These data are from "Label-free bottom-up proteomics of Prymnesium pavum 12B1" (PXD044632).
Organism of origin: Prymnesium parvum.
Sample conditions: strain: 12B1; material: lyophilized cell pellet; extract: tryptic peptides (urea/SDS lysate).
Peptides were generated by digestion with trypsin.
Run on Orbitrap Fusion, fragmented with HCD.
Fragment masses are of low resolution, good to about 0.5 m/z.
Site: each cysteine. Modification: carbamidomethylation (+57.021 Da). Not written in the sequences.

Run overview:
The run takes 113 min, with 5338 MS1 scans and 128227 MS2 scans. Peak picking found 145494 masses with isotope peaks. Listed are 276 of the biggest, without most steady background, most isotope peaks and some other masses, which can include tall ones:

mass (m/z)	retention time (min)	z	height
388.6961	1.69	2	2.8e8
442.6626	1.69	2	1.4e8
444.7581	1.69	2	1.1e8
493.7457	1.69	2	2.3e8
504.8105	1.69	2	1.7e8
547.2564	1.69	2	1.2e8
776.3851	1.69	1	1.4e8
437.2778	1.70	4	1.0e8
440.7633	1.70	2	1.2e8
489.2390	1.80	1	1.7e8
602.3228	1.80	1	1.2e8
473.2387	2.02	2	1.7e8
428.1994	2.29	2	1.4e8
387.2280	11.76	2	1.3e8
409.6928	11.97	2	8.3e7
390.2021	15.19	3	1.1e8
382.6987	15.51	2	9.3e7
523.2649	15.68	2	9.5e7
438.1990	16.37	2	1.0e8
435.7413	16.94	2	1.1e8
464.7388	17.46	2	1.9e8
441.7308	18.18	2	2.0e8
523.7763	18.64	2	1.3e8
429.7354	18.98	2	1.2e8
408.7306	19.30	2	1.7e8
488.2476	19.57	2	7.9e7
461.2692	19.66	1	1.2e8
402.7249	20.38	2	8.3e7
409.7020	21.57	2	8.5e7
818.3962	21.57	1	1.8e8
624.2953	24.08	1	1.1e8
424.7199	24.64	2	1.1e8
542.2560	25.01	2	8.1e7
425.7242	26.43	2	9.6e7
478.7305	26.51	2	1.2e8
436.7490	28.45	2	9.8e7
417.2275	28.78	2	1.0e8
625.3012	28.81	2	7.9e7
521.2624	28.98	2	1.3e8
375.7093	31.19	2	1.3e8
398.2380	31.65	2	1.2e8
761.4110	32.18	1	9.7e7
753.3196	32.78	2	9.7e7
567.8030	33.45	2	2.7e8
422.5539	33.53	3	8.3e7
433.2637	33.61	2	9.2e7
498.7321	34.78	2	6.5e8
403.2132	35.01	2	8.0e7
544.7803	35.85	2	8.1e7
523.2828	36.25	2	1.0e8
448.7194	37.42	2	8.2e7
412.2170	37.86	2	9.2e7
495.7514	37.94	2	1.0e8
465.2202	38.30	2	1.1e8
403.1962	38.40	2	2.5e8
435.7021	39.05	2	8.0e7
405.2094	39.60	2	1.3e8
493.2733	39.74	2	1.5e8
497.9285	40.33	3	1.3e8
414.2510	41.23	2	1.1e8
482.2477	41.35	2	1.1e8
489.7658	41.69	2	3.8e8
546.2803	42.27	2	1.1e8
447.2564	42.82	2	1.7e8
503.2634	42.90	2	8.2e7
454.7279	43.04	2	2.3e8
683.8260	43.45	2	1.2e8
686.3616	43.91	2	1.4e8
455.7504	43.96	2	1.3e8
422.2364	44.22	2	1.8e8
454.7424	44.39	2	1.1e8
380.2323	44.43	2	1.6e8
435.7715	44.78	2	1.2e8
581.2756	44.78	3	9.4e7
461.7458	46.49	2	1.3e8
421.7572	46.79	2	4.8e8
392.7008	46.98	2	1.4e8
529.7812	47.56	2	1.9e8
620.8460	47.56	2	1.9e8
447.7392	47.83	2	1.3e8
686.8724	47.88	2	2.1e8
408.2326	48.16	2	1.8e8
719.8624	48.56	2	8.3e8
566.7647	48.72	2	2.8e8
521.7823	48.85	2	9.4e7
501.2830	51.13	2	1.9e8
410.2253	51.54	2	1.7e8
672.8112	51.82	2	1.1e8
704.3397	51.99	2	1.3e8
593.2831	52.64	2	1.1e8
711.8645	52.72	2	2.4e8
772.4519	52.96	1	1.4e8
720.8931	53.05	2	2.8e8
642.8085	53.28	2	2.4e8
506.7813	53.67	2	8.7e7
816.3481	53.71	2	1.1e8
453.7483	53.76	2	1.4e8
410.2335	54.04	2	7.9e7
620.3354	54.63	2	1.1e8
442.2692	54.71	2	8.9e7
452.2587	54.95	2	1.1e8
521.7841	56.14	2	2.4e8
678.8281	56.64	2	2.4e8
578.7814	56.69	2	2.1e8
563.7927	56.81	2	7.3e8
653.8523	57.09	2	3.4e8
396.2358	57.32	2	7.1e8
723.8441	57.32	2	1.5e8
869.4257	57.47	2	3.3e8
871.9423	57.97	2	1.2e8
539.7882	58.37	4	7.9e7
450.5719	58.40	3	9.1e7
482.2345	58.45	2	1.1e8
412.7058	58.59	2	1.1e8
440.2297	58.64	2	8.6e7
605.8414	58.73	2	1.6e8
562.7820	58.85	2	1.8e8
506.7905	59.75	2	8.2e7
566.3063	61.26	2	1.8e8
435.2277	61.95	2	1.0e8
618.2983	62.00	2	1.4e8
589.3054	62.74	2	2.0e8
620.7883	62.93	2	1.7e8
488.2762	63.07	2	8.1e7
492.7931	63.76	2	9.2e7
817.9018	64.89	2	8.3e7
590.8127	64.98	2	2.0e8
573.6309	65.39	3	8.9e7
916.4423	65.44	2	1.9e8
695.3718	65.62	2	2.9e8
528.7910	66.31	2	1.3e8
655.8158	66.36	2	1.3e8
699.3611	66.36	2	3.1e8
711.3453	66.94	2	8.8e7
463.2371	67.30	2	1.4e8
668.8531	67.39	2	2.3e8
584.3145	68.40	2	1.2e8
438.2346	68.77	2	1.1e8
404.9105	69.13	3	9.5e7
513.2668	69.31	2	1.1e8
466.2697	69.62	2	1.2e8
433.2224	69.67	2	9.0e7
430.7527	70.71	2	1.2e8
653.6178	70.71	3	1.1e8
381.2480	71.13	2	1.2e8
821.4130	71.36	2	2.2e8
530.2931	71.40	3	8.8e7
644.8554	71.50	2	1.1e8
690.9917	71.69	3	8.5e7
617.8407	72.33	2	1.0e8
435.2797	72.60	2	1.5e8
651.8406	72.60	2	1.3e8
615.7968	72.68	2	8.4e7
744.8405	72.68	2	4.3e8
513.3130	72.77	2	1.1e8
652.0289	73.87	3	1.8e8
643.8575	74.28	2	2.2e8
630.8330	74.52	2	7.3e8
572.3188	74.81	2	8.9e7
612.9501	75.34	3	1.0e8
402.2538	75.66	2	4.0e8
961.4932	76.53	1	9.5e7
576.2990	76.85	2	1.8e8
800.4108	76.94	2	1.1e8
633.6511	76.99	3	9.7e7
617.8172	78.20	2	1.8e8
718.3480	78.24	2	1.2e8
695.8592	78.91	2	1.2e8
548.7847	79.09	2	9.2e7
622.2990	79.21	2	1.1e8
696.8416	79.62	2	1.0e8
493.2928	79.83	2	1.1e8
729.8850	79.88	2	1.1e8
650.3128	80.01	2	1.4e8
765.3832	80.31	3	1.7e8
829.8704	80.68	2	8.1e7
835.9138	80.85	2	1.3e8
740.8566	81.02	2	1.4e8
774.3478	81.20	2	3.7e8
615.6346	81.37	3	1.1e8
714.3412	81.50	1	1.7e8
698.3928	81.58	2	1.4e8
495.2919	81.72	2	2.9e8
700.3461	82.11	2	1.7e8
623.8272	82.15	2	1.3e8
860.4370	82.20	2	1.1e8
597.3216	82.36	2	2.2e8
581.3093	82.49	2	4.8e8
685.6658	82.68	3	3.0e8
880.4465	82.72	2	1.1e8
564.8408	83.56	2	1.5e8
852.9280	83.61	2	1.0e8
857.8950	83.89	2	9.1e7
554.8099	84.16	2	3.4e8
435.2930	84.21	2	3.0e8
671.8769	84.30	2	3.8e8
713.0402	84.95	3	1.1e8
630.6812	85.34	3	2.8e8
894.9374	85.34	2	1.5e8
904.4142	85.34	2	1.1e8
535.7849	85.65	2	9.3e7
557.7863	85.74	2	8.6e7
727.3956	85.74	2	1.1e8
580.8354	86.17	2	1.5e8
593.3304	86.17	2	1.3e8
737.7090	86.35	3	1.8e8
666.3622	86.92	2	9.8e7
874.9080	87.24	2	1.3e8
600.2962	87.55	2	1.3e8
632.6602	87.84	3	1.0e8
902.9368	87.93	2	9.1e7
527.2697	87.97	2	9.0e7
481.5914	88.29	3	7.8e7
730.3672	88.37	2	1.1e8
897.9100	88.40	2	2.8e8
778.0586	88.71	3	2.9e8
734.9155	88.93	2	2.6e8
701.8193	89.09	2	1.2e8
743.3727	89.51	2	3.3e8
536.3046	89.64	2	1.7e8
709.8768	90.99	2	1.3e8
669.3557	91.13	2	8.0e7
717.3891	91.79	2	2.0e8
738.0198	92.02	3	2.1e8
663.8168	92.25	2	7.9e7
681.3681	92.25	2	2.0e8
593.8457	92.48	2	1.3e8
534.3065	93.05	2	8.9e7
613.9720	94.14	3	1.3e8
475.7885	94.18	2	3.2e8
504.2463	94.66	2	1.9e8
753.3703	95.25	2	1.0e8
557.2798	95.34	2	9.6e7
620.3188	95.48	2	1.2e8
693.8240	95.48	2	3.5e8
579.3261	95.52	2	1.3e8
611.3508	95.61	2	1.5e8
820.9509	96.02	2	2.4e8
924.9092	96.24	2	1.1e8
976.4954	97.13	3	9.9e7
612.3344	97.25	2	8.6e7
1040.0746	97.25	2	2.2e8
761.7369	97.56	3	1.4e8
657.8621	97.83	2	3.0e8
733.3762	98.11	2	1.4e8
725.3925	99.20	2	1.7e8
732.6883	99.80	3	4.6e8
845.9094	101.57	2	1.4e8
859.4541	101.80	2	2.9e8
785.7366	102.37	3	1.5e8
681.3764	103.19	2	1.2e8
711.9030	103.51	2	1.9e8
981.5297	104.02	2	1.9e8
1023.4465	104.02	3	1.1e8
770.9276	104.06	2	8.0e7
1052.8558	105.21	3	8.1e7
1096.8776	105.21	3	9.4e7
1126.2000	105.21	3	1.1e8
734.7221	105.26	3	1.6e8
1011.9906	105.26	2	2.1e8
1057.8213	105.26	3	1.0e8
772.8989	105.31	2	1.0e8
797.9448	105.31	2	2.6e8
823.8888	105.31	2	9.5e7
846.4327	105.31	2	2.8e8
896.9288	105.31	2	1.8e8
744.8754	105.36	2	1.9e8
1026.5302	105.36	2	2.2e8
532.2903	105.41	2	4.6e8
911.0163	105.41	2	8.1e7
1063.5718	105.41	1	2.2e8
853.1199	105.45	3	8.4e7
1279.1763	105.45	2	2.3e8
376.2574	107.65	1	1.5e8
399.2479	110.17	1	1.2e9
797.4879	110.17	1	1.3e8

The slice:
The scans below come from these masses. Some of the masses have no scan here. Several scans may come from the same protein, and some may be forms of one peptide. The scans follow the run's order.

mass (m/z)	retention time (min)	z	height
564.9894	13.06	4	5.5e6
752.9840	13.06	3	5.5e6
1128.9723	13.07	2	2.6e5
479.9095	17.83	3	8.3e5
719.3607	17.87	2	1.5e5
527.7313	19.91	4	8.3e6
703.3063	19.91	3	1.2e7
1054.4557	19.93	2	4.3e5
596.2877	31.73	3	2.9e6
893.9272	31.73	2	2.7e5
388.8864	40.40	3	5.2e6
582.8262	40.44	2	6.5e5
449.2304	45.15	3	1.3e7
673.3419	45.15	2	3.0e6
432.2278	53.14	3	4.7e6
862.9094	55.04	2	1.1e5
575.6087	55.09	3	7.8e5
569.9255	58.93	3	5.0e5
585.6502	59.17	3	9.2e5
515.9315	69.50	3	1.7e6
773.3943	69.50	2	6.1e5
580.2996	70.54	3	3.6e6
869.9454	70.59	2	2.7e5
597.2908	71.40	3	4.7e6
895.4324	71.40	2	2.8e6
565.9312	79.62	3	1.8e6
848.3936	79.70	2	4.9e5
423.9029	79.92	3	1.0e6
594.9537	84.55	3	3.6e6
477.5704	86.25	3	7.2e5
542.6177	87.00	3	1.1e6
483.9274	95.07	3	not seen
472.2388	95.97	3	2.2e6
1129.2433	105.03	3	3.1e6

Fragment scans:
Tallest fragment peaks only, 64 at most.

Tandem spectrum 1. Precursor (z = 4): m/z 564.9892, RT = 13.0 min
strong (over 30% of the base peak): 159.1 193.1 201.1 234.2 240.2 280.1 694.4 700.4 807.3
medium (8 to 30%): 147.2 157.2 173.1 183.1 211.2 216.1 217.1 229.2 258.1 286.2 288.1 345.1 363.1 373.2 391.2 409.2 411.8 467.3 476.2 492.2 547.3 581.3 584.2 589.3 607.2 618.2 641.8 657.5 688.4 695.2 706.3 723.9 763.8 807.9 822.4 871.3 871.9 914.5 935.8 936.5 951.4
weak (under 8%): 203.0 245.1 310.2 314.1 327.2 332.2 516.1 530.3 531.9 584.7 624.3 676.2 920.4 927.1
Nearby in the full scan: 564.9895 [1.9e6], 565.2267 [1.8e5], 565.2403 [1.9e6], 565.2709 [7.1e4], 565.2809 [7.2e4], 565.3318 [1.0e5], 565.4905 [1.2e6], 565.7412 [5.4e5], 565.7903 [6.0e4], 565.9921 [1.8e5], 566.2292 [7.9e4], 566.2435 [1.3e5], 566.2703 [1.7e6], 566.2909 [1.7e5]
Possible sequences:
1. SAEVEKSDEDSEEKSDEESK [near certain, 99%]
Peak labels: 147.2 -> y_1; 159.1 -> b_2; 216.1 -> y_2-H2O; 234.2 -> y_2; 288.1 -> b_3; 363.1 -> y_3; 411.8 -> y_7++; 476.2 -> y_8++; 492.2 -> y_4; 584.2 -> y_10++; 589.3 -> b_11++ or y_5-H2O; 607.2 -> y_5; 624.3 -> y_16+++; 641.8 -> y_11++; 676.2 -> y_6-H2O; 694.4 -> y_6; 695.2 -> y_6 isotope; 700.4 -> y_18+++; 706.3 -> y_12++; 763.8 -> y_13++; 807.3 -> y_14++; 822.4 -> y_7; 871.3 -> y_15++; 927.1 -> y_16-H2O++; 935.8 -> y_16++; 951.4 -> y_8

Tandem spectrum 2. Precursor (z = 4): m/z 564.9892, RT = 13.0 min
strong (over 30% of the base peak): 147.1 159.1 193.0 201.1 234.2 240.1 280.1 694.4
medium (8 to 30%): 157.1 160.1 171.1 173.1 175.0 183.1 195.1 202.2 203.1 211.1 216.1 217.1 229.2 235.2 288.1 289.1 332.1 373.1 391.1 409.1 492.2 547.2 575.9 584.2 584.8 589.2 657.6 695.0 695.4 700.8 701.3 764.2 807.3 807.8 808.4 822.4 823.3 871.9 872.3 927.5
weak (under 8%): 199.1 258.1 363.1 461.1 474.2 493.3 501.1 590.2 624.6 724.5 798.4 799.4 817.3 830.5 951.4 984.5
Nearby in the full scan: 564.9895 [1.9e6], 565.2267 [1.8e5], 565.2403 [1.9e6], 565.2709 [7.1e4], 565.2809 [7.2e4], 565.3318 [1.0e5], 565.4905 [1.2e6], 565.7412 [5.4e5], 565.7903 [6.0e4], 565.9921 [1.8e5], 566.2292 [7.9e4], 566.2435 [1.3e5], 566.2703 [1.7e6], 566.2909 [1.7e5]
Same precursor as scan 1 and at about the same time. Recurring here: scan 1's y_3, y_4, y_6, y_7, y_8, y_10++, y_14++ and y_16+++.
Possible sequences:
1. SAEVEKSDEDSEEKSDEESK [near certain, 99%]
Peak labels: 147.1 -> y_1; 159.1 -> b_2; 217.1 -> y_2-NH3; 234.2 -> y_2; 288.1 -> b_3; 363.1 -> y_3; 474.2 -> y_4-H2O; 492.2 -> y_4; 584.2 -> y_10++; 589.2 -> b_11++ or y_5-H2O; 624.6 -> y_16+++; 657.6 -> y_17+++; 694.4 -> y_6; 798.4 -> y_14-H2O++; 807.3 -> y_14++; 822.4 -> y_7; 823.3 -> y_7 isotope; 951.4 -> y_8

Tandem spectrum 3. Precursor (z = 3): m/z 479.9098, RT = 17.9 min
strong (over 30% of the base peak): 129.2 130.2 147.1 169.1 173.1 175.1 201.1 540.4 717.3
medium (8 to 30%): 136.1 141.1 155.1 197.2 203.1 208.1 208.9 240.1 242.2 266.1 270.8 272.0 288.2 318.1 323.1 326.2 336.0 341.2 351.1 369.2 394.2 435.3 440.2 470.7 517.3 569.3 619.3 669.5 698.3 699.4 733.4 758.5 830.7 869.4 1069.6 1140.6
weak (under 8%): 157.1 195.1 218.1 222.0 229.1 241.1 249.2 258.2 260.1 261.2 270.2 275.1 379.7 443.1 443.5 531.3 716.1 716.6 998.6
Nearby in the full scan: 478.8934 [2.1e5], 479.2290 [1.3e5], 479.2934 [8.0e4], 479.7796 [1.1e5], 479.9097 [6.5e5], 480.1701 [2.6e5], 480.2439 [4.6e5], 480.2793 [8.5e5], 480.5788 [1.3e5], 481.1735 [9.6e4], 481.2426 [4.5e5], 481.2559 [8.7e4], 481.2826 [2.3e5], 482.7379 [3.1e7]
Possible sequences:
1. AEPAAEAEEPPAKK [near certain, 99%]
Peak labels: 129.2 -> y_1-H2O; 147.1 -> y_1; 173.1 -> a_2; 201.1 -> b_2; 258.2 -> y_2-NH3; 270.2 -> a_3; 270.8 -> y_5++; 341.2 -> a_4; 369.2 -> b_4; 435.3 -> y_8++; 440.2 -> b_5; 443.5 -> y_4; 540.4 -> y_5; 569.3 -> b_6; 619.3 -> y_12++; 669.5 -> y_6; 869.4 -> y_8; 998.6 -> y_9; 1069.6 -> y_10; 1140.6 -> y_11

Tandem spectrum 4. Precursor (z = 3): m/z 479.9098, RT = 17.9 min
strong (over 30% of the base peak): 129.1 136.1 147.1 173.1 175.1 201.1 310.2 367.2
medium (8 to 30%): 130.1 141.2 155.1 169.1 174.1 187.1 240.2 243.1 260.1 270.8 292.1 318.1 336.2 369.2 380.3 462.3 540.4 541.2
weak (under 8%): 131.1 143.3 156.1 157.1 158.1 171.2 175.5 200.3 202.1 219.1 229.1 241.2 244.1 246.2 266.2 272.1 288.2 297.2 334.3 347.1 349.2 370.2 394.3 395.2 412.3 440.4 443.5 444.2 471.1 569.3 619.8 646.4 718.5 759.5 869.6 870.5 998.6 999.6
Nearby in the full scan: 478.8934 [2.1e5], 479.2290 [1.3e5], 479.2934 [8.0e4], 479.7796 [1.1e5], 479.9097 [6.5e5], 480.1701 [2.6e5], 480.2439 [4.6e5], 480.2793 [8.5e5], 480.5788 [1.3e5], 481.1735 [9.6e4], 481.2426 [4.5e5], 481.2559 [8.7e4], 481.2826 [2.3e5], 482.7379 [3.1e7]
Same precursor as scan 3 and at about the same time. The peaks in common include that scan's b_5, b_6, y_1, y_4, y_5, y_5++, y_8 and y_9.
Possible sequences:
1. AEPAAEAEEPPAKK [near certain, 99%]
Peak labels: 129.1 -> y_1-H2O; 147.1 -> y_1; 173.1 -> a_2; 201.1 -> b_2; 270.8 -> y_5++; 369.2 -> b_4; 440.4 -> b_5; 443.5 -> y_4; 540.4 -> y_5; 569.3 -> b_6; 646.4 -> b_13++; 869.6 -> y_8; 998.6 -> y_9

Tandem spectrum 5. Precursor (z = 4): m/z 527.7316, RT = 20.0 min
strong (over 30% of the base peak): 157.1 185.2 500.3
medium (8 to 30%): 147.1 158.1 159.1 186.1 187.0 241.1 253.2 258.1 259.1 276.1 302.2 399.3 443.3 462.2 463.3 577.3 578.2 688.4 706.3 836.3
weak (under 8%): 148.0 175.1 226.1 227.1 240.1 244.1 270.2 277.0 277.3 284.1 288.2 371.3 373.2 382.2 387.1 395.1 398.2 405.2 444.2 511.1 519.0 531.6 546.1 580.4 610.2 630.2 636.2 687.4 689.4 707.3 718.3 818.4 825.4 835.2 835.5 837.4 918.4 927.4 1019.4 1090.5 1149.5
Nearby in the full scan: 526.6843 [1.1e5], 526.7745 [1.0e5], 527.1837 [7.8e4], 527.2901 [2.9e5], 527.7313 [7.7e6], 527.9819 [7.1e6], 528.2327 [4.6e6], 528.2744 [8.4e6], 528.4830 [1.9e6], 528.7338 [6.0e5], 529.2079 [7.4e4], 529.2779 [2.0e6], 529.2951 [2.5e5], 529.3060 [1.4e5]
Possible sequences:
1. ALADADKKEDSEEEDGEEK [near certain, 99%]
Peak labels: 147.1 -> y_1; 157.1 -> a_2; 185.2 -> b_2; 258.1 -> y_2-H2O; 276.1 -> y_2; 371.3 -> b_4; 387.1 -> y_3-H2O; 405.2 -> y_3; 462.2 -> y_4; 463.3 -> y_4 isotope; 577.3 -> y_5; 578.2 -> y_5 isotope; 706.3 -> y_6; 707.3 -> y_6 isotope; 818.4 -> y_7-NH3; 835.5 -> y_7

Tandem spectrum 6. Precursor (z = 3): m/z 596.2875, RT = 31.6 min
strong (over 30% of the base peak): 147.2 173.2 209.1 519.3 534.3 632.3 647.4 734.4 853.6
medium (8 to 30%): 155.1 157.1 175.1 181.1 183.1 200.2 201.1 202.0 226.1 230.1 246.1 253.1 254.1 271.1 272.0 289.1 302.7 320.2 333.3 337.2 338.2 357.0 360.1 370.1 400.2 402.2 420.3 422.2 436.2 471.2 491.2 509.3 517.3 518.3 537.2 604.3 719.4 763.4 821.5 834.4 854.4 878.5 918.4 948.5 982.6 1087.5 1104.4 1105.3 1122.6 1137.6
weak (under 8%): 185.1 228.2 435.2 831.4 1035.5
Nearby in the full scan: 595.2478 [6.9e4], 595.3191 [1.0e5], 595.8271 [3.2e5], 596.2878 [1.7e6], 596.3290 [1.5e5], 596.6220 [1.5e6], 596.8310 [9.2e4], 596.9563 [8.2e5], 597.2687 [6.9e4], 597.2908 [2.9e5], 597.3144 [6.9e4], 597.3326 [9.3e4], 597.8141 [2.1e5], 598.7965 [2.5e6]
Possible sequences:
1. EAAQHISDNSSINSSVK [near certain, 99%]
Peak labels: 147.2 -> y_1; 173.2 -> a_2; 183.1 -> b_2-H2O; 201.1 -> b_2; 228.2 -> y_2-H2O; 246.1 -> y_2; 272.0 -> b_3; 333.3 -> y_3; 400.2 -> b_4; 420.3 -> y_4; 509.3 -> a_5; 534.3 -> y_5; 537.2 -> b_5; 632.3 -> b_6-H2O; 647.4 -> y_6; 734.4 -> y_7; 821.5 -> y_8; 834.4 -> b_8-H2O; 918.4 -> y_9-NH3; 1035.5 -> b_10-H2O; 1137.6 -> y_11

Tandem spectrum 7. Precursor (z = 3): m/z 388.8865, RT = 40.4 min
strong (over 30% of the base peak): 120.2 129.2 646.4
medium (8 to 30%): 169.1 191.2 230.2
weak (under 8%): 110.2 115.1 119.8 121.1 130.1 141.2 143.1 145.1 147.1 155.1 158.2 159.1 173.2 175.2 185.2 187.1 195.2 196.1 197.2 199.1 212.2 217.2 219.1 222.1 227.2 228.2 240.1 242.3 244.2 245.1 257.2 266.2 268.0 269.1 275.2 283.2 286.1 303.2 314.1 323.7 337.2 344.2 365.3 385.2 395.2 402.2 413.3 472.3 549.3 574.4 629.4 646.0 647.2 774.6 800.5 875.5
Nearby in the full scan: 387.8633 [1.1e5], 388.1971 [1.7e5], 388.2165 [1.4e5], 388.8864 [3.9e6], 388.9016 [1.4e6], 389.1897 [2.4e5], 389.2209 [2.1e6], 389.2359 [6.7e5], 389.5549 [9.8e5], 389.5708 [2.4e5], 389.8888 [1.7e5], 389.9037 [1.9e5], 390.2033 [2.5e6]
Possible sequences:
1. FAATKPFVQR [near certain, 99%]
Peak labels: 120.2 -> imm F; 175.2 -> y_1; 191.2 -> a_2; 219.1 -> b_2; 275.2 -> y_4++; 286.1 -> y_2-NH3; 303.2 -> y_2; 323.7 -> y_5++; 385.2 -> y_3-NH3; 402.2 -> y_3; 549.3 -> y_4; 629.4 -> y_5-NH3; 646.4 -> y_5; 647.2 -> y_5 isotope; 774.6 -> y_6; 875.5 -> y_7

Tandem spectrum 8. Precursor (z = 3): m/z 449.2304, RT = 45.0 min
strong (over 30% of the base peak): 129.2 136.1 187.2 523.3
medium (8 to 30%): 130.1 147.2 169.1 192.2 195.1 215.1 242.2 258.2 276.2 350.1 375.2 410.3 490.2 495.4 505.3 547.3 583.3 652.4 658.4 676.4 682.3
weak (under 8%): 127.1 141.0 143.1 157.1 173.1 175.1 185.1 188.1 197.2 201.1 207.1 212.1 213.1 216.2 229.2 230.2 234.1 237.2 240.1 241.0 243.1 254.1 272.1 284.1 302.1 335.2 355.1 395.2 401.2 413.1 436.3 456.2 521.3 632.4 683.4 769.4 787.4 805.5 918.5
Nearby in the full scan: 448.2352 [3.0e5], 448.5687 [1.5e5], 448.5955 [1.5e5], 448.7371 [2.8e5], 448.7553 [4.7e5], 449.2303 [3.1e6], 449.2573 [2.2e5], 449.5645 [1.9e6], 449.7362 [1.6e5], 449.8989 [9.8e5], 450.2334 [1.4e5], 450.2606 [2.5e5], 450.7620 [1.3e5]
Possible sequences:
1. EGLKLEEGDVEK [near certain, 99%]
Peak labels: 129.2 -> y_1-H2O; 147.2 -> y_1; 169.1 -> b_2-H2O; 187.2 -> b_2; 258.2 -> y_2-H2O; 272.1 -> a_3; 276.2 -> y_2; 375.2 -> y_3; 410.3 -> b_4-H2O; 490.2 -> y_4; 523.3 -> b_5-H2O; 547.3 -> y_5; 652.4 -> b_6-H2O; 658.4 -> y_6-H2O; 676.4 -> y_6; 787.4 -> y_7-H2O; 805.5 -> y_7; 918.5 -> y_8

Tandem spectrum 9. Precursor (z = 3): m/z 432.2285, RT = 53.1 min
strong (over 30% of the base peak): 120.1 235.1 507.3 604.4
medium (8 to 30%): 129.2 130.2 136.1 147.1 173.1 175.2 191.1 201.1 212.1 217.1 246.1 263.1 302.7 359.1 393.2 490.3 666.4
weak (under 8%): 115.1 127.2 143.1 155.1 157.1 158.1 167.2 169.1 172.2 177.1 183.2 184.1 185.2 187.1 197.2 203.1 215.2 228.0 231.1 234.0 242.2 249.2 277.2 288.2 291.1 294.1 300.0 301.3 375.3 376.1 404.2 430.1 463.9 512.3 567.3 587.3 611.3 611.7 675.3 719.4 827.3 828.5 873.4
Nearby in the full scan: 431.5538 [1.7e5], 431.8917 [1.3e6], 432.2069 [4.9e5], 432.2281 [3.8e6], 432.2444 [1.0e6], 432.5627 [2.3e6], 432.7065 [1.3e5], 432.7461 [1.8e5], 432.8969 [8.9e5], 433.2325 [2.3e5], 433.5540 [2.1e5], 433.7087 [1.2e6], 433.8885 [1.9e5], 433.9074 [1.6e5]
Possible sequences:
1. SSPPLPPAFEPR [toss-up, 55%]
2. GGAHRGRLDEAR [long shot, 10%]
The fragments do not clearly separate these candidates.
Peak labels under the best match: 120.1 -> imm F; 147.1 -> a_2; 175.2 -> y_1 or b_2; 201.1 -> y_3++; 359.1 -> y_6++; 463.9 -> y_8++; 604.4 -> y_11++

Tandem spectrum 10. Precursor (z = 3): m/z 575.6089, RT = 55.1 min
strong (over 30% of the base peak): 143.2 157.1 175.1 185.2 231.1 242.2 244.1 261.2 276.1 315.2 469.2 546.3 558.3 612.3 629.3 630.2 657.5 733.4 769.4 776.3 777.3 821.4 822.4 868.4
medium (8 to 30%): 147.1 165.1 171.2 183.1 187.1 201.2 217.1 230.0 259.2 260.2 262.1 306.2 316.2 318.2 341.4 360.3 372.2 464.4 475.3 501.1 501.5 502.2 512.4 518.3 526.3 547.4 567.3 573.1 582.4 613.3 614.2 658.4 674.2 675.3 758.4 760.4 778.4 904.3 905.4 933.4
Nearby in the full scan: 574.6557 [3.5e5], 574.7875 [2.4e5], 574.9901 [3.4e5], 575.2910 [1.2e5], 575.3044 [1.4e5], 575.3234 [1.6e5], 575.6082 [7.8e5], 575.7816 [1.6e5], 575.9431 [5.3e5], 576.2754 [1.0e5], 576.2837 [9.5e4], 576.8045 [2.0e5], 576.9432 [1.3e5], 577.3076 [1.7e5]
Possible sequences:
1. KGEGEQFQFQADVNK [near certain, 99%]
Peak labels: 147.1 -> y_1; 261.2 -> y_2; 315.2 -> b_3; 360.3 -> y_3; 372.2 -> b_4; 475.3 -> y_4 or y_8++; 526.3 -> b_9++; 546.3 -> y_5; 547.4 -> y_5 isotope; 629.3 -> b_6; 776.3 -> b_7; 821.4 -> y_7

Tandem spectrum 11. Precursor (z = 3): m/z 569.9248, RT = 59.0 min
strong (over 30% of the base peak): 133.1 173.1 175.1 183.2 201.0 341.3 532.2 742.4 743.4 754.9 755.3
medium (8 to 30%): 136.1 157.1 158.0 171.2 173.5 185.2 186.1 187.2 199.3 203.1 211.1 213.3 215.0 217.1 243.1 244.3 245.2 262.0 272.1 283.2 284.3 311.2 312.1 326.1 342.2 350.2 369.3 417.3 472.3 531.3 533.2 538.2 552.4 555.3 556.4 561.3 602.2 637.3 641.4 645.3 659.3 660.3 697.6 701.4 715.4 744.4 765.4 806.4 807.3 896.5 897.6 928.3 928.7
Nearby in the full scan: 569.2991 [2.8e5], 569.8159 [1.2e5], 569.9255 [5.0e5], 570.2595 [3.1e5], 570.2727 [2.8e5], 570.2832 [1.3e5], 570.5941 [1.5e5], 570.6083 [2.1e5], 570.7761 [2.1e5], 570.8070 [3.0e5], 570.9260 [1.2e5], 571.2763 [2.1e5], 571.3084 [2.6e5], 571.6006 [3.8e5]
Possible sequences:
1. KDNVDSFCPLDANGR [very likely, 95%]
Peak labels: 157.1 -> y_1-H2O; 175.1 -> y_1; 417.3 -> y_4; 532.2 -> y_5; 533.2 -> y_5 isotope; 637.3 -> b_11-H2O++; 645.3 -> y_6; 659.3 -> b_6; 742.4 -> y_7; 743.4 -> y_7 isotope; 806.4 -> b_7

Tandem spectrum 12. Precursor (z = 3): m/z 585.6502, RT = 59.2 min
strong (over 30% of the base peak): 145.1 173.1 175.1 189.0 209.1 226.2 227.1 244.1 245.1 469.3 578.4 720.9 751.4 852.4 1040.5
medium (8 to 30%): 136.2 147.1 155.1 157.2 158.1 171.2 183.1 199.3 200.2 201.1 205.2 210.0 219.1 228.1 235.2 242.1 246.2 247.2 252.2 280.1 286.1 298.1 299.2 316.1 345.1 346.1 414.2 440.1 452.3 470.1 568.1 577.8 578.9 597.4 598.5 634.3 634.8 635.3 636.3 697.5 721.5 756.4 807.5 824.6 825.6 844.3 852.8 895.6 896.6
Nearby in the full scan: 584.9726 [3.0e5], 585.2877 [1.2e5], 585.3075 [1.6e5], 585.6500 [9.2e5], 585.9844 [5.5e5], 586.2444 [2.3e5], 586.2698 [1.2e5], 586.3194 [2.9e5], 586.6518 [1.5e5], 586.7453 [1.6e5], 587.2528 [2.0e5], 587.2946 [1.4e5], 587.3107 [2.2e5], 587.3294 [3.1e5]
Possible sequences:
1. (+42.01)-TTAGDLGAMAQVKPKPK [near certain, 99%]
Peak labels: 147.1 -> y_1; 226.2 -> y_2-H2O; 227.1 -> b_2-H2O or y_2-NH3; 235.2 -> y_4++; 244.1 -> y_2; 298.1 -> b_3-H2O; 316.1 -> b_3; 452.3 -> y_4-NH3; 469.3 -> y_4; 577.8 -> y_11++; 597.4 -> y_5; 634.3 -> y_12++; 756.4 -> b_15++ or y_15++; 807.5 -> y_7-NH3; 824.6 -> y_7; 895.6 -> y_8; 896.6 -> y_8 isotope

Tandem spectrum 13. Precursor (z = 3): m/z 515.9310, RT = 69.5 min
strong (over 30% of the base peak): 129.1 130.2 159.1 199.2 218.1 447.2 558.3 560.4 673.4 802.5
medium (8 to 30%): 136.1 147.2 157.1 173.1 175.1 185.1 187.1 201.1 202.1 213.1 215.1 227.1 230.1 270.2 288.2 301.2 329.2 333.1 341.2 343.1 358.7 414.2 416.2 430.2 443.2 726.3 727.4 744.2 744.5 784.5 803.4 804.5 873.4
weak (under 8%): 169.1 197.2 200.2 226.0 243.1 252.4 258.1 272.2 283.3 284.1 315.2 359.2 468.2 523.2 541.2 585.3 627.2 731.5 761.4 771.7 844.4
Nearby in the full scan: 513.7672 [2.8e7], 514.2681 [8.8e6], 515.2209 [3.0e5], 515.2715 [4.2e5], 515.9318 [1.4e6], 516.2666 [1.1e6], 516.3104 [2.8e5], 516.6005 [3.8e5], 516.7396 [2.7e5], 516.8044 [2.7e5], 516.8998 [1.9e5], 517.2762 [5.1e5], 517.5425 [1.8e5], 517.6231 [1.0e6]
Possible sequences:
1. KTVNDWELINDAK [near certain, 99%]
Peak labels: 129.1 -> y_1-H2O; 130.2 -> y_1-NH3; 147.2 -> y_1; 159.1 -> imm W; 201.1 -> y_2-NH3; 213.1 -> b_2-NH3; 218.1 -> y_2; 230.1 -> b_2; 301.2 -> a_3; 315.2 -> y_3-H2O; 329.2 -> b_3; 333.1 -> y_3; 430.2 -> y_4-NH3; 443.2 -> b_4; 447.2 -> y_4; 558.3 -> b_5; 560.4 -> y_5; 673.4 -> y_6; 744.5 -> b_6; 784.5 -> y_7-H2O; 802.5 -> y_7; 803.4 -> y_7 isotope; 873.4 -> b_7

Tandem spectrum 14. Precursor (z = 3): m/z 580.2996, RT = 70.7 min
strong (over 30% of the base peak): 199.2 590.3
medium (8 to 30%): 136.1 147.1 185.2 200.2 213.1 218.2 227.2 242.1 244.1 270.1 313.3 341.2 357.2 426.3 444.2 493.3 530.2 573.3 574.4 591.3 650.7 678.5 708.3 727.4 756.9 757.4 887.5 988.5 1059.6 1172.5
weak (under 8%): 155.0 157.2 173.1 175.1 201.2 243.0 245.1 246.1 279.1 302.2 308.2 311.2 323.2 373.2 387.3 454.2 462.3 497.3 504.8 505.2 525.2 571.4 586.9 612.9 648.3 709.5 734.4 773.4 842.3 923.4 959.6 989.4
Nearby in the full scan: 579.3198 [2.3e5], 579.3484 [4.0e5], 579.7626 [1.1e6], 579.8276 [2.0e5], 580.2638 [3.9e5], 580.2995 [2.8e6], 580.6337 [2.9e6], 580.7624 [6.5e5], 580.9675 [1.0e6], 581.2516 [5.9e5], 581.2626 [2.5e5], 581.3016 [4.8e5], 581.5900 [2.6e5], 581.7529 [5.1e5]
Possible sequences:
1. LIPDGALATCHPGFAAK [near certain, 99%]
Peak labels: 147.1 -> y_1; 199.2 -> a_2; 218.2 -> y_2; 227.2 -> b_2; 444.2 -> y_8++; 493.3 -> y_5; 530.2 -> y_10++; 573.3 -> y_6-NH3; 586.9 -> y_11++; 590.3 -> y_6; 591.3 -> y_6 isotope; 650.7 -> y_13++; 708.3 -> y_14++; 727.4 -> y_7; 756.9 -> y_15++; 887.5 -> y_8; 988.5 -> y_9; 989.4 -> y_9 isotope; 1059.6 -> y_10; 1172.5 -> y_11

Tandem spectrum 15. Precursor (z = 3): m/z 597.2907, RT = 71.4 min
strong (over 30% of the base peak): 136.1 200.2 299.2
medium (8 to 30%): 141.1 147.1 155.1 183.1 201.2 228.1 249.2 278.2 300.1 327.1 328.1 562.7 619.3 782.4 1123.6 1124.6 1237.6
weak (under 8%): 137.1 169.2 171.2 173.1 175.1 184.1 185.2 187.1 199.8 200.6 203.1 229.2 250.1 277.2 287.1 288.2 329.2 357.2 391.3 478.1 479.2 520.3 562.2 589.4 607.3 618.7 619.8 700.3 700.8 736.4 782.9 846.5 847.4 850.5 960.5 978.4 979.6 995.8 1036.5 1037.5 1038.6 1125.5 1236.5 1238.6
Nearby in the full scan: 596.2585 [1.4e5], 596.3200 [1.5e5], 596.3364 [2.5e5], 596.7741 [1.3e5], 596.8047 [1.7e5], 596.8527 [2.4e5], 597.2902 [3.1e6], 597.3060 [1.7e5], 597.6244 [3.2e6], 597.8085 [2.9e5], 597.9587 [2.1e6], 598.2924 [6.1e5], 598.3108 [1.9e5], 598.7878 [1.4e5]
Possible sequences:
1. NIYYISGEDKESLMK [near certain, 99%]
Peak labels: 136.1 -> imm Y; 147.1 -> y_1; 200.2 -> a_2; 228.1 -> b_2; 278.2 -> y_2; 562.7 -> y_10++; 589.4 -> y_5-H2O; 607.3 -> y_5; 619.3 -> y_11++; 736.4 -> b_6-H2O; 850.5 -> y_7; 979.6 -> y_8; 1036.5 -> y_9; 1123.6 -> y_10; 1236.5 -> y_11

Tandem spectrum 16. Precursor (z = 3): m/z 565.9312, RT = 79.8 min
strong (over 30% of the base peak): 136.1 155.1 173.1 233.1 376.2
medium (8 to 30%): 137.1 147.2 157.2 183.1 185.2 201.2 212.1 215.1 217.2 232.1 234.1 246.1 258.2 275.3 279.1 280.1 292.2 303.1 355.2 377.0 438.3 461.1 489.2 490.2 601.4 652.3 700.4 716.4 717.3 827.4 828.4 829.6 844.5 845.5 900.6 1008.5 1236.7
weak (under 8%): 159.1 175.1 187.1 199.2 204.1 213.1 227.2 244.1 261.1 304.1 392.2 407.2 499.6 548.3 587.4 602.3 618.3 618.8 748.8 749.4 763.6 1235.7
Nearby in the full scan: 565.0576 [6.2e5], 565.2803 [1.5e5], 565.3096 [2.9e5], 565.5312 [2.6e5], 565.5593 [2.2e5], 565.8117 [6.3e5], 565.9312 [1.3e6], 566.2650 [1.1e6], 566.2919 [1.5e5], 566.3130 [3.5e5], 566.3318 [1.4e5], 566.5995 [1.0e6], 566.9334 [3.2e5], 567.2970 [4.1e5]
Possible sequences:
1. EAPYDLYQDYYKK [near certain, 99%]
Peak labels: 136.1 -> imm Y; 147.2 -> y_1; 173.1 -> a_2; 183.1 -> b_2-H2O; 201.2 -> b_2; 258.2 -> y_2-NH3; 275.3 -> y_2; 438.3 -> y_3; 461.1 -> b_4 or y_10-H2O+++; 499.6 -> y_11+++; 601.4 -> y_4; 602.3 -> y_4 isotope; 618.8 -> y_9++; 716.4 -> y_5; 827.4 -> y_6-NH3; 844.5 -> y_6; 1235.7 -> y_9

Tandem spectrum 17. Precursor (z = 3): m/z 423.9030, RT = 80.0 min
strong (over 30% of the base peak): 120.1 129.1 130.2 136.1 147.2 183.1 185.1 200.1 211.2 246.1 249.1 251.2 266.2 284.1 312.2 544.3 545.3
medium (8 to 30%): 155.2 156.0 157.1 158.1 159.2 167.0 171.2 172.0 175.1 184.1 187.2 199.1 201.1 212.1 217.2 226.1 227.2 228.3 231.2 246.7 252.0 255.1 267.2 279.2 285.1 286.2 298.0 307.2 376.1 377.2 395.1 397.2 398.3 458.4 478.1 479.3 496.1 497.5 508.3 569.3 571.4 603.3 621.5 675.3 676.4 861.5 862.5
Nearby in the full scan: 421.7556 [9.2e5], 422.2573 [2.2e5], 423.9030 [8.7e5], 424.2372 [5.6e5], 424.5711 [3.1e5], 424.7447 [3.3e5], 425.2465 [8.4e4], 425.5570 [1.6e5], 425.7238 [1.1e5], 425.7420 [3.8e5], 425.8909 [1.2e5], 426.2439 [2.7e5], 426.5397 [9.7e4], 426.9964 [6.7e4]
Possible sequences:
1. TPLPSVMFIHK [near certain, 99%]
Peak labels: 120.1 -> imm F; 129.1 -> y_1-H2O; 147.2 -> y_1; 171.2 -> a_2; 199.1 -> b_2; 226.1 -> y_5+++; 249.1 -> b_5++; 266.2 -> y_2-H2O; 284.1 -> y_2; 312.2 -> b_3; 397.2 -> y_3; 496.1 -> b_5; 544.3 -> y_4; 675.3 -> y_5; 861.5 -> y_7; 862.5 -> y_7 isotope

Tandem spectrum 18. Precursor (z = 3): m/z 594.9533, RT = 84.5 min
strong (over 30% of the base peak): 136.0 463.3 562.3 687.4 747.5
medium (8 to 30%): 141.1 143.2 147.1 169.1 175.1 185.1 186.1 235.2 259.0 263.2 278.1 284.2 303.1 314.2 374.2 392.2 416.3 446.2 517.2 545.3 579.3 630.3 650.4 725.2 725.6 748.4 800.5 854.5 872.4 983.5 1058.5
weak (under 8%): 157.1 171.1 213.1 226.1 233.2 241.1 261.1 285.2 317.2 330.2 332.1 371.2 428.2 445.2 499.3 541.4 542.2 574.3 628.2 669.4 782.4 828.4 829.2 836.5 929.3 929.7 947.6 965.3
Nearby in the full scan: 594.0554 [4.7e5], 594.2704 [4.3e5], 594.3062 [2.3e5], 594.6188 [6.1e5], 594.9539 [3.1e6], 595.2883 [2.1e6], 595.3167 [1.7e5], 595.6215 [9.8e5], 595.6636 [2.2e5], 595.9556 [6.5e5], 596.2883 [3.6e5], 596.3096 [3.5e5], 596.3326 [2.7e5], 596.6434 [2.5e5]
Possible sequences:
1. SGDKEIGLEEYVANMK [near certain, 99%]
Peak labels: 136.0 -> imm Y; 147.1 -> y_1; 261.1 -> y_2-NH3; 278.1 -> y_2; 371.2 -> b_4-NH3; 374.2 -> y_3-H2O; 392.2 -> y_3; 445.2 -> y_4-H2O; 446.2 -> y_4-NH3; 463.3 -> y_4; 499.3 -> b_5-H2O; 517.2 -> b_5; 545.3 -> y_5-NH3; 562.3 -> y_5; 630.3 -> b_6; 669.4 -> b_7-H2O; 687.4 -> b_7; 782.4 -> b_8-H2O; 800.5 -> b_8; 836.5 -> y_7-H2O; 854.5 -> y_7; 983.5 -> y_8; 1058.5 -> b_10

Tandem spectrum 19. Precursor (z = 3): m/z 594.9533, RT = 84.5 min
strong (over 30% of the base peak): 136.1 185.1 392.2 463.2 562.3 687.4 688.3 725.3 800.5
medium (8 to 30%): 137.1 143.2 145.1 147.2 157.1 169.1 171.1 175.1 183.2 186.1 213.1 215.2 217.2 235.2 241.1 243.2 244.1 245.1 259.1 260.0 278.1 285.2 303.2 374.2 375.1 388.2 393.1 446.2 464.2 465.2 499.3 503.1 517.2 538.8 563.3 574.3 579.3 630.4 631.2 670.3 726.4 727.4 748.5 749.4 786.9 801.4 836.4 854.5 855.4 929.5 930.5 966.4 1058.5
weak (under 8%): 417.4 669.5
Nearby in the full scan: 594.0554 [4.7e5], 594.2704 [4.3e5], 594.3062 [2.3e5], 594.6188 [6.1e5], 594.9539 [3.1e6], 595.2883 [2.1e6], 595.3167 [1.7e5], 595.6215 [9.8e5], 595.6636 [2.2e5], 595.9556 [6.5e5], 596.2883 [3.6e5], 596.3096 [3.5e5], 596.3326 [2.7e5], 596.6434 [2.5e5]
Same precursor as scan 18 and at about the same time. Recurring here: that scan's b_8, b_10, y_1, y_2, y_3, y_4, y_5 and y_7.
Possible sequences:
1. SGDKEIGLEEYVANMK [near certain, 99%]
Peak labels: 136.1 -> imm Y; 145.1 -> b_2; 147.2 -> y_1; 259.1 -> b_5++; 278.1 -> y_2; 374.2 -> y_3-H2O; 388.2 -> b_4; 392.2 -> y_3; 393.1 -> y_3 isotope; 463.2 -> y_4; 499.3 -> b_5-H2O; 517.2 -> b_5; 562.3 -> y_5; 630.4 -> b_6; 669.5 -> b_7-H2O; 670.3 -> b_7-NH3; 687.4 -> b_7; 725.3 -> y_6; 800.5 -> b_8; 836.4 -> y_7-H2O; 854.5 -> y_7; 929.5 -> b_9; 966.4 -> y_8-NH3; 1058.5 -> b_10

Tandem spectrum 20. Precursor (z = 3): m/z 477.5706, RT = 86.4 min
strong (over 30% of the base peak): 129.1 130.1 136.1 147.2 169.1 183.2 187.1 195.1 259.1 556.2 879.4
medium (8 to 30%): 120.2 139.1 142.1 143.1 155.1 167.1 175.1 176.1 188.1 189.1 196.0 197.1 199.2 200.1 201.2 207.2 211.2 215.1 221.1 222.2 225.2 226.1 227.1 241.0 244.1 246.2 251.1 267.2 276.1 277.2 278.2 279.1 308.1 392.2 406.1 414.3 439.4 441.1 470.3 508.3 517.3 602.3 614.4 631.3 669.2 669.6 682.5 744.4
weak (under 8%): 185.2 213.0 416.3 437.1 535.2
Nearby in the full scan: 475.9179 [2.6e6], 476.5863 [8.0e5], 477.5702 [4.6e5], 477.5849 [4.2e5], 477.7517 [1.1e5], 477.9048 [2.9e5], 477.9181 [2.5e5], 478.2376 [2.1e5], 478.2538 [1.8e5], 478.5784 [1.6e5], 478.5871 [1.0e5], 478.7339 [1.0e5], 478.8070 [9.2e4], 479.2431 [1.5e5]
Possible sequences:
1. EM(+15.99)FKPLLDYMK [near certain, 99%]
Peak labels: 120.2 -> imm F; 129.1 -> y_1-H2O; 136.1 -> imm Y; 147.2 -> y_1; 221.1 -> y_3++; 259.1 -> b_2-H2O; 278.2 -> y_2; 406.1 -> b_3-H2O; 441.1 -> y_3; 535.2 -> b_4-NH3; 556.2 -> y_4; 631.3 -> b_5-H2O; 669.2 -> y_5; 744.4 -> b_6-H2O; 879.4 -> y_7

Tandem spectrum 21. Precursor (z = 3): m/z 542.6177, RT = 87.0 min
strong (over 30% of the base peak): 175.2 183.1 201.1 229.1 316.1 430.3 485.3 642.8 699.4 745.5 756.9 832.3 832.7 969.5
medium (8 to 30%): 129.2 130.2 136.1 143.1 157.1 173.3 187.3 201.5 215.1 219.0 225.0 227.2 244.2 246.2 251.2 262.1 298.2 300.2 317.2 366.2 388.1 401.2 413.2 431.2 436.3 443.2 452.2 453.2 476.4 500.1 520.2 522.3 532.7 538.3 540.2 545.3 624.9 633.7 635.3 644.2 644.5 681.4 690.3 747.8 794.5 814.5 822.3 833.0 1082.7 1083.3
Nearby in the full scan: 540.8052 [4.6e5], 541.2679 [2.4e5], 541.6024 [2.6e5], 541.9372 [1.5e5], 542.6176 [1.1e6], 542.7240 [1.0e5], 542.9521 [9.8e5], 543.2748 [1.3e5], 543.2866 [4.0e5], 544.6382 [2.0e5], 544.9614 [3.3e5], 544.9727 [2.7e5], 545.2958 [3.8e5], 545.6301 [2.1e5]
Possible sequences:
1. LDLSDLHSTVDIAAR [near certain, 99%]
Peak labels: 157.1 -> y_1-H2O; 175.2 -> y_1; 201.1 -> a_2; 229.1 -> b_2; 246.2 -> y_2; 300.2 -> y_3-NH3; 317.2 -> y_3; 430.3 -> y_4; 431.2 -> y_4 isotope; 485.3 -> y_9++; 545.3 -> y_5; 642.8 -> y_12++; 644.5 -> y_6; 699.4 -> y_13++; 745.5 -> y_7; 756.9 -> y_14++; 794.5 -> b_7; 814.5 -> y_8-H2O; 832.3 -> y_8; 969.5 -> y_9; 1082.7 -> y_10

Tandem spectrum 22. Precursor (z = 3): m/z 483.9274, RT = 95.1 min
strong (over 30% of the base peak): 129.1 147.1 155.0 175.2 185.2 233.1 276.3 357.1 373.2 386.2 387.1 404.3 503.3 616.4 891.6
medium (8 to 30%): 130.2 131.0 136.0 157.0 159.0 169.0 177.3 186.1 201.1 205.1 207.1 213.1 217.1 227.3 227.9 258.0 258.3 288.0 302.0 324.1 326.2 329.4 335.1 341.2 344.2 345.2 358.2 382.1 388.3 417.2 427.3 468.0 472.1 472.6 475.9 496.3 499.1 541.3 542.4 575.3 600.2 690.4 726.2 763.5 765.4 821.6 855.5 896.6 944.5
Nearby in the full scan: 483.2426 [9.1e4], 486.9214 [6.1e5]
Possible sequences:
1. VGMLASAGFLVQEK [near certain, 99%]
Peak labels: 129.1 -> a_2 or y_1-H2O; 147.1 -> y_1; 157.0 -> b_2; 276.3 -> y_2; 288.0 -> b_3; 344.2 -> b_8++; 404.3 -> y_3; 503.3 -> y_4; 541.3 -> b_6-H2O; 616.4 -> y_5; 763.5 -> y_6; 891.6 -> y_8

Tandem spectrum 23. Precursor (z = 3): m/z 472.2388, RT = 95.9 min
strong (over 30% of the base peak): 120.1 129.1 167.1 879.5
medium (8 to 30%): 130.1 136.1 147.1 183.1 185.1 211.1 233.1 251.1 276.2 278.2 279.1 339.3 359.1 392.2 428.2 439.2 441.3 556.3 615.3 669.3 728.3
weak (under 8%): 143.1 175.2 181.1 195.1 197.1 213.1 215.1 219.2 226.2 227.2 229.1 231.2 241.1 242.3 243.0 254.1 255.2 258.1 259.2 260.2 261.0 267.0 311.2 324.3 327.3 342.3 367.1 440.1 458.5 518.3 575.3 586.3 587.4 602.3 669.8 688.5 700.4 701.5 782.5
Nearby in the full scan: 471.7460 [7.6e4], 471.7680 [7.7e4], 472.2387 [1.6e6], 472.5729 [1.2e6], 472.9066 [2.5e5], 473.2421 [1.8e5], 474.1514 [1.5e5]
Relative to scan 20, this peptide measures about 16.00 Da lighter. Recurring here: that scan's y_1, y_2, y_3, y_4, y_5 and y_7.
Possible sequences:
1. EMFKPLLDYMK [near certain, 99%]
Peak labels: 120.1 -> imm F; 129.1 -> y_1-H2O; 136.1 -> imm Y; 147.1 -> y_1; 233.1 -> a_2; 260.2 -> y_2-H2O; 278.2 -> y_2; 392.2 -> y_6++; 441.3 -> y_3; 518.3 -> b_4-H2O; 556.3 -> y_4; 615.3 -> b_5-H2O; 669.3 -> y_5; 782.5 -> y_6; 879.5 -> y_7

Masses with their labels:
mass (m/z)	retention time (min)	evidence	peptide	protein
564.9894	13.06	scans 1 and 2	SAEVEKSDEDSEEKSDEESK	Histidine kinase/HSP90-like ATPase domain-containing protein (A0AB34ICA3)
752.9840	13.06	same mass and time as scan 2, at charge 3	SAEVEKSDEDSEEKSDEESK	Histidine kinase/HSP90-like ATPase domain-containing protein (A0AB34ICA3)
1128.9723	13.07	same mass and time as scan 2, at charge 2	SAEVEKSDEDSEEKSDEESK	Histidine kinase/HSP90-like ATPase domain-containing protein (A0AB34ICA3)
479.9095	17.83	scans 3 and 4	AEPAAEAEEPPAKK	NAD(P)(+)--arginine ADP-ribosyltransferase (A0AB34IL50)
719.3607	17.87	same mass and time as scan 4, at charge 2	AEPAAEAEEPPAKK	NAD(P)(+)--arginine ADP-ribosyltransferase (A0AB34IL50)
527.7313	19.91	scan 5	ALADADKKEDSEEEDGEEK	Histidine kinase/HSP90-like ATPase domain-containing protein (A0AB34ICA3)
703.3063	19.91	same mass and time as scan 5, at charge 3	ALADADKKEDSEEEDGEEK	Histidine kinase/HSP90-like ATPase domain-containing protein (A0AB34ICA3)
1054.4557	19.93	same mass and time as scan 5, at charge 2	ALADADKKEDSEEEDGEEK	Histidine kinase/HSP90-like ATPase domain-containing protein (A0AB34ICA3)
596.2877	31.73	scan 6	EAAQHISDNSSINSSVK	NAD(P)(+)--arginine ADP-ribosyltransferase (A0AB34IL50)
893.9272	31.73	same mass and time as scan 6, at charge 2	EAAQHISDNSSINSSVK	NAD(P)(+)--arginine ADP-ribosyltransferase (A0AB34IL50)
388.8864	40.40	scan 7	FAATKPFVQR	AMP-dependent synthetase/ligase domain-containing protein (A0AB34JAL9)
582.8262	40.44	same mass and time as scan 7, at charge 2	FAATKPFVQR	AMP-dependent synthetase/ligase domain-containing protein (A0AB34JAL9)
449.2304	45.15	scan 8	EGLKLEEGDVEK	Histidine kinase/HSP90-like ATPase domain-containing protein (A0AB34ICA3)
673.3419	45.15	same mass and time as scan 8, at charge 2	EGLKLEEGDVEK	Histidine kinase/HSP90-like ATPase domain-containing protein (A0AB34ICA3)
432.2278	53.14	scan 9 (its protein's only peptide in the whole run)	SSPPLPPAFEPR (uncertain)	Uncharacterized protein (A0AB34JLA6), if the peptide is right (rests on one peptide)
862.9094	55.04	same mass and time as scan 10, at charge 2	KGEGEQFQFQADVNK	Histidine kinase/HSP90-like ATPase domain-containing protein (A0AB34ICA3)
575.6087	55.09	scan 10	KGEGEQFQFQADVNK	Histidine kinase/HSP90-like ATPase domain-containing protein (A0AB34ICA3)
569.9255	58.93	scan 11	KDNVDSFCPLDANGR	isoleucine--tRNA ligase (A0AB34JWM9)
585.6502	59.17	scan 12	(+42.01)-TTAGDLGAMAQVKPKPK	ADP,ATP carrier protein (A0AB34JGU7)
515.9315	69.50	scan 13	KTVNDWELINDAK	Histidine kinase/HSP90-like ATPase domain-containing protein (A0AB34ICA3)
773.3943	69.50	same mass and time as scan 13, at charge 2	KTVNDWELINDAK	Histidine kinase/HSP90-like ATPase domain-containing protein (A0AB34ICA3)
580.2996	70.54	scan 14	LIPDGALATCHPGFAAK	DJ-1/PfpI domain-containing protein (A0AB34IGT6)
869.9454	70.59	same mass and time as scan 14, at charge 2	LIPDGALATCHPGFAAK	DJ-1/PfpI domain-containing protein (A0AB34IGT6)
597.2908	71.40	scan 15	NIYYISGEDKESLMK	Histidine kinase/HSP90-like ATPase domain-containing protein (A0AB34ICA3)
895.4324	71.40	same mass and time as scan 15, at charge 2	NIYYISGEDKESLMK	Histidine kinase/HSP90-like ATPase domain-containing protein (A0AB34ICA3)
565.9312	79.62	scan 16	EAPYDLYQDYYKK	Histidine kinase/HSP90-like ATPase domain-containing protein (A0AB34ICA3)
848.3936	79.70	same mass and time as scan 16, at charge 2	EAPYDLYQDYYKK	Histidine kinase/HSP90-like ATPase domain-containing protein (A0AB34ICA3)
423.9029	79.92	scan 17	TPLPSVMFIHK	isoleucine--tRNA ligase (A0AB34JWM9)
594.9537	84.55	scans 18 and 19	SGDKEIGLEEYVANMK	Histidine kinase/HSP90-like ATPase domain-containing protein (A0AB34ICA3)
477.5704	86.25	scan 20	EM(+15.99)FKPLLDYMK	Histidine kinase/HSP90-like ATPase domain-containing protein (A0AB34ICA3)
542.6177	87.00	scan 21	LDLSDLHSTVDIAAR	t-SNARE coiled-coil homology domain-containing protein (A0AB34JH47)
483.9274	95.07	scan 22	VGMLASAGFLVQEK	Uncharacterized protein (A0AB34IYP7)
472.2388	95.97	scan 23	EMFKPLLDYMK	Histidine kinase/HSP90-like ATPase domain-containing protein (A0AB34ICA3)
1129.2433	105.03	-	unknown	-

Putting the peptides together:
- Scans 1, 2, 5, 8, 10, 13, 15, 16, 18, 19, 20 and 23: 9 peptides of Histidine kinase/HSP90-like ATPase domain-containing protein (AB1Y20_016656, A0AB34ICA3). These scans cover residues 45-59, 305-317, 369-381, 450-488, 525-540, 545-559, 602-613 and 621-631 of its 789 residues.
- Scans 3, 4 and 6: 2 peptides of NAD(P)(+)--arginine ADP-ribosyltransferase (AB1Y20_013272, A0AB34IL50). These scans cover residues 138-151 and 434-450 of its 623 residues.
- Scans 11 and 17: 2 peptides of isoleucine--tRNA ligase (AB1Y20_019694, A0AB34JWM9). These scans cover residues 360-374 and 855-865 of its 1167 residues.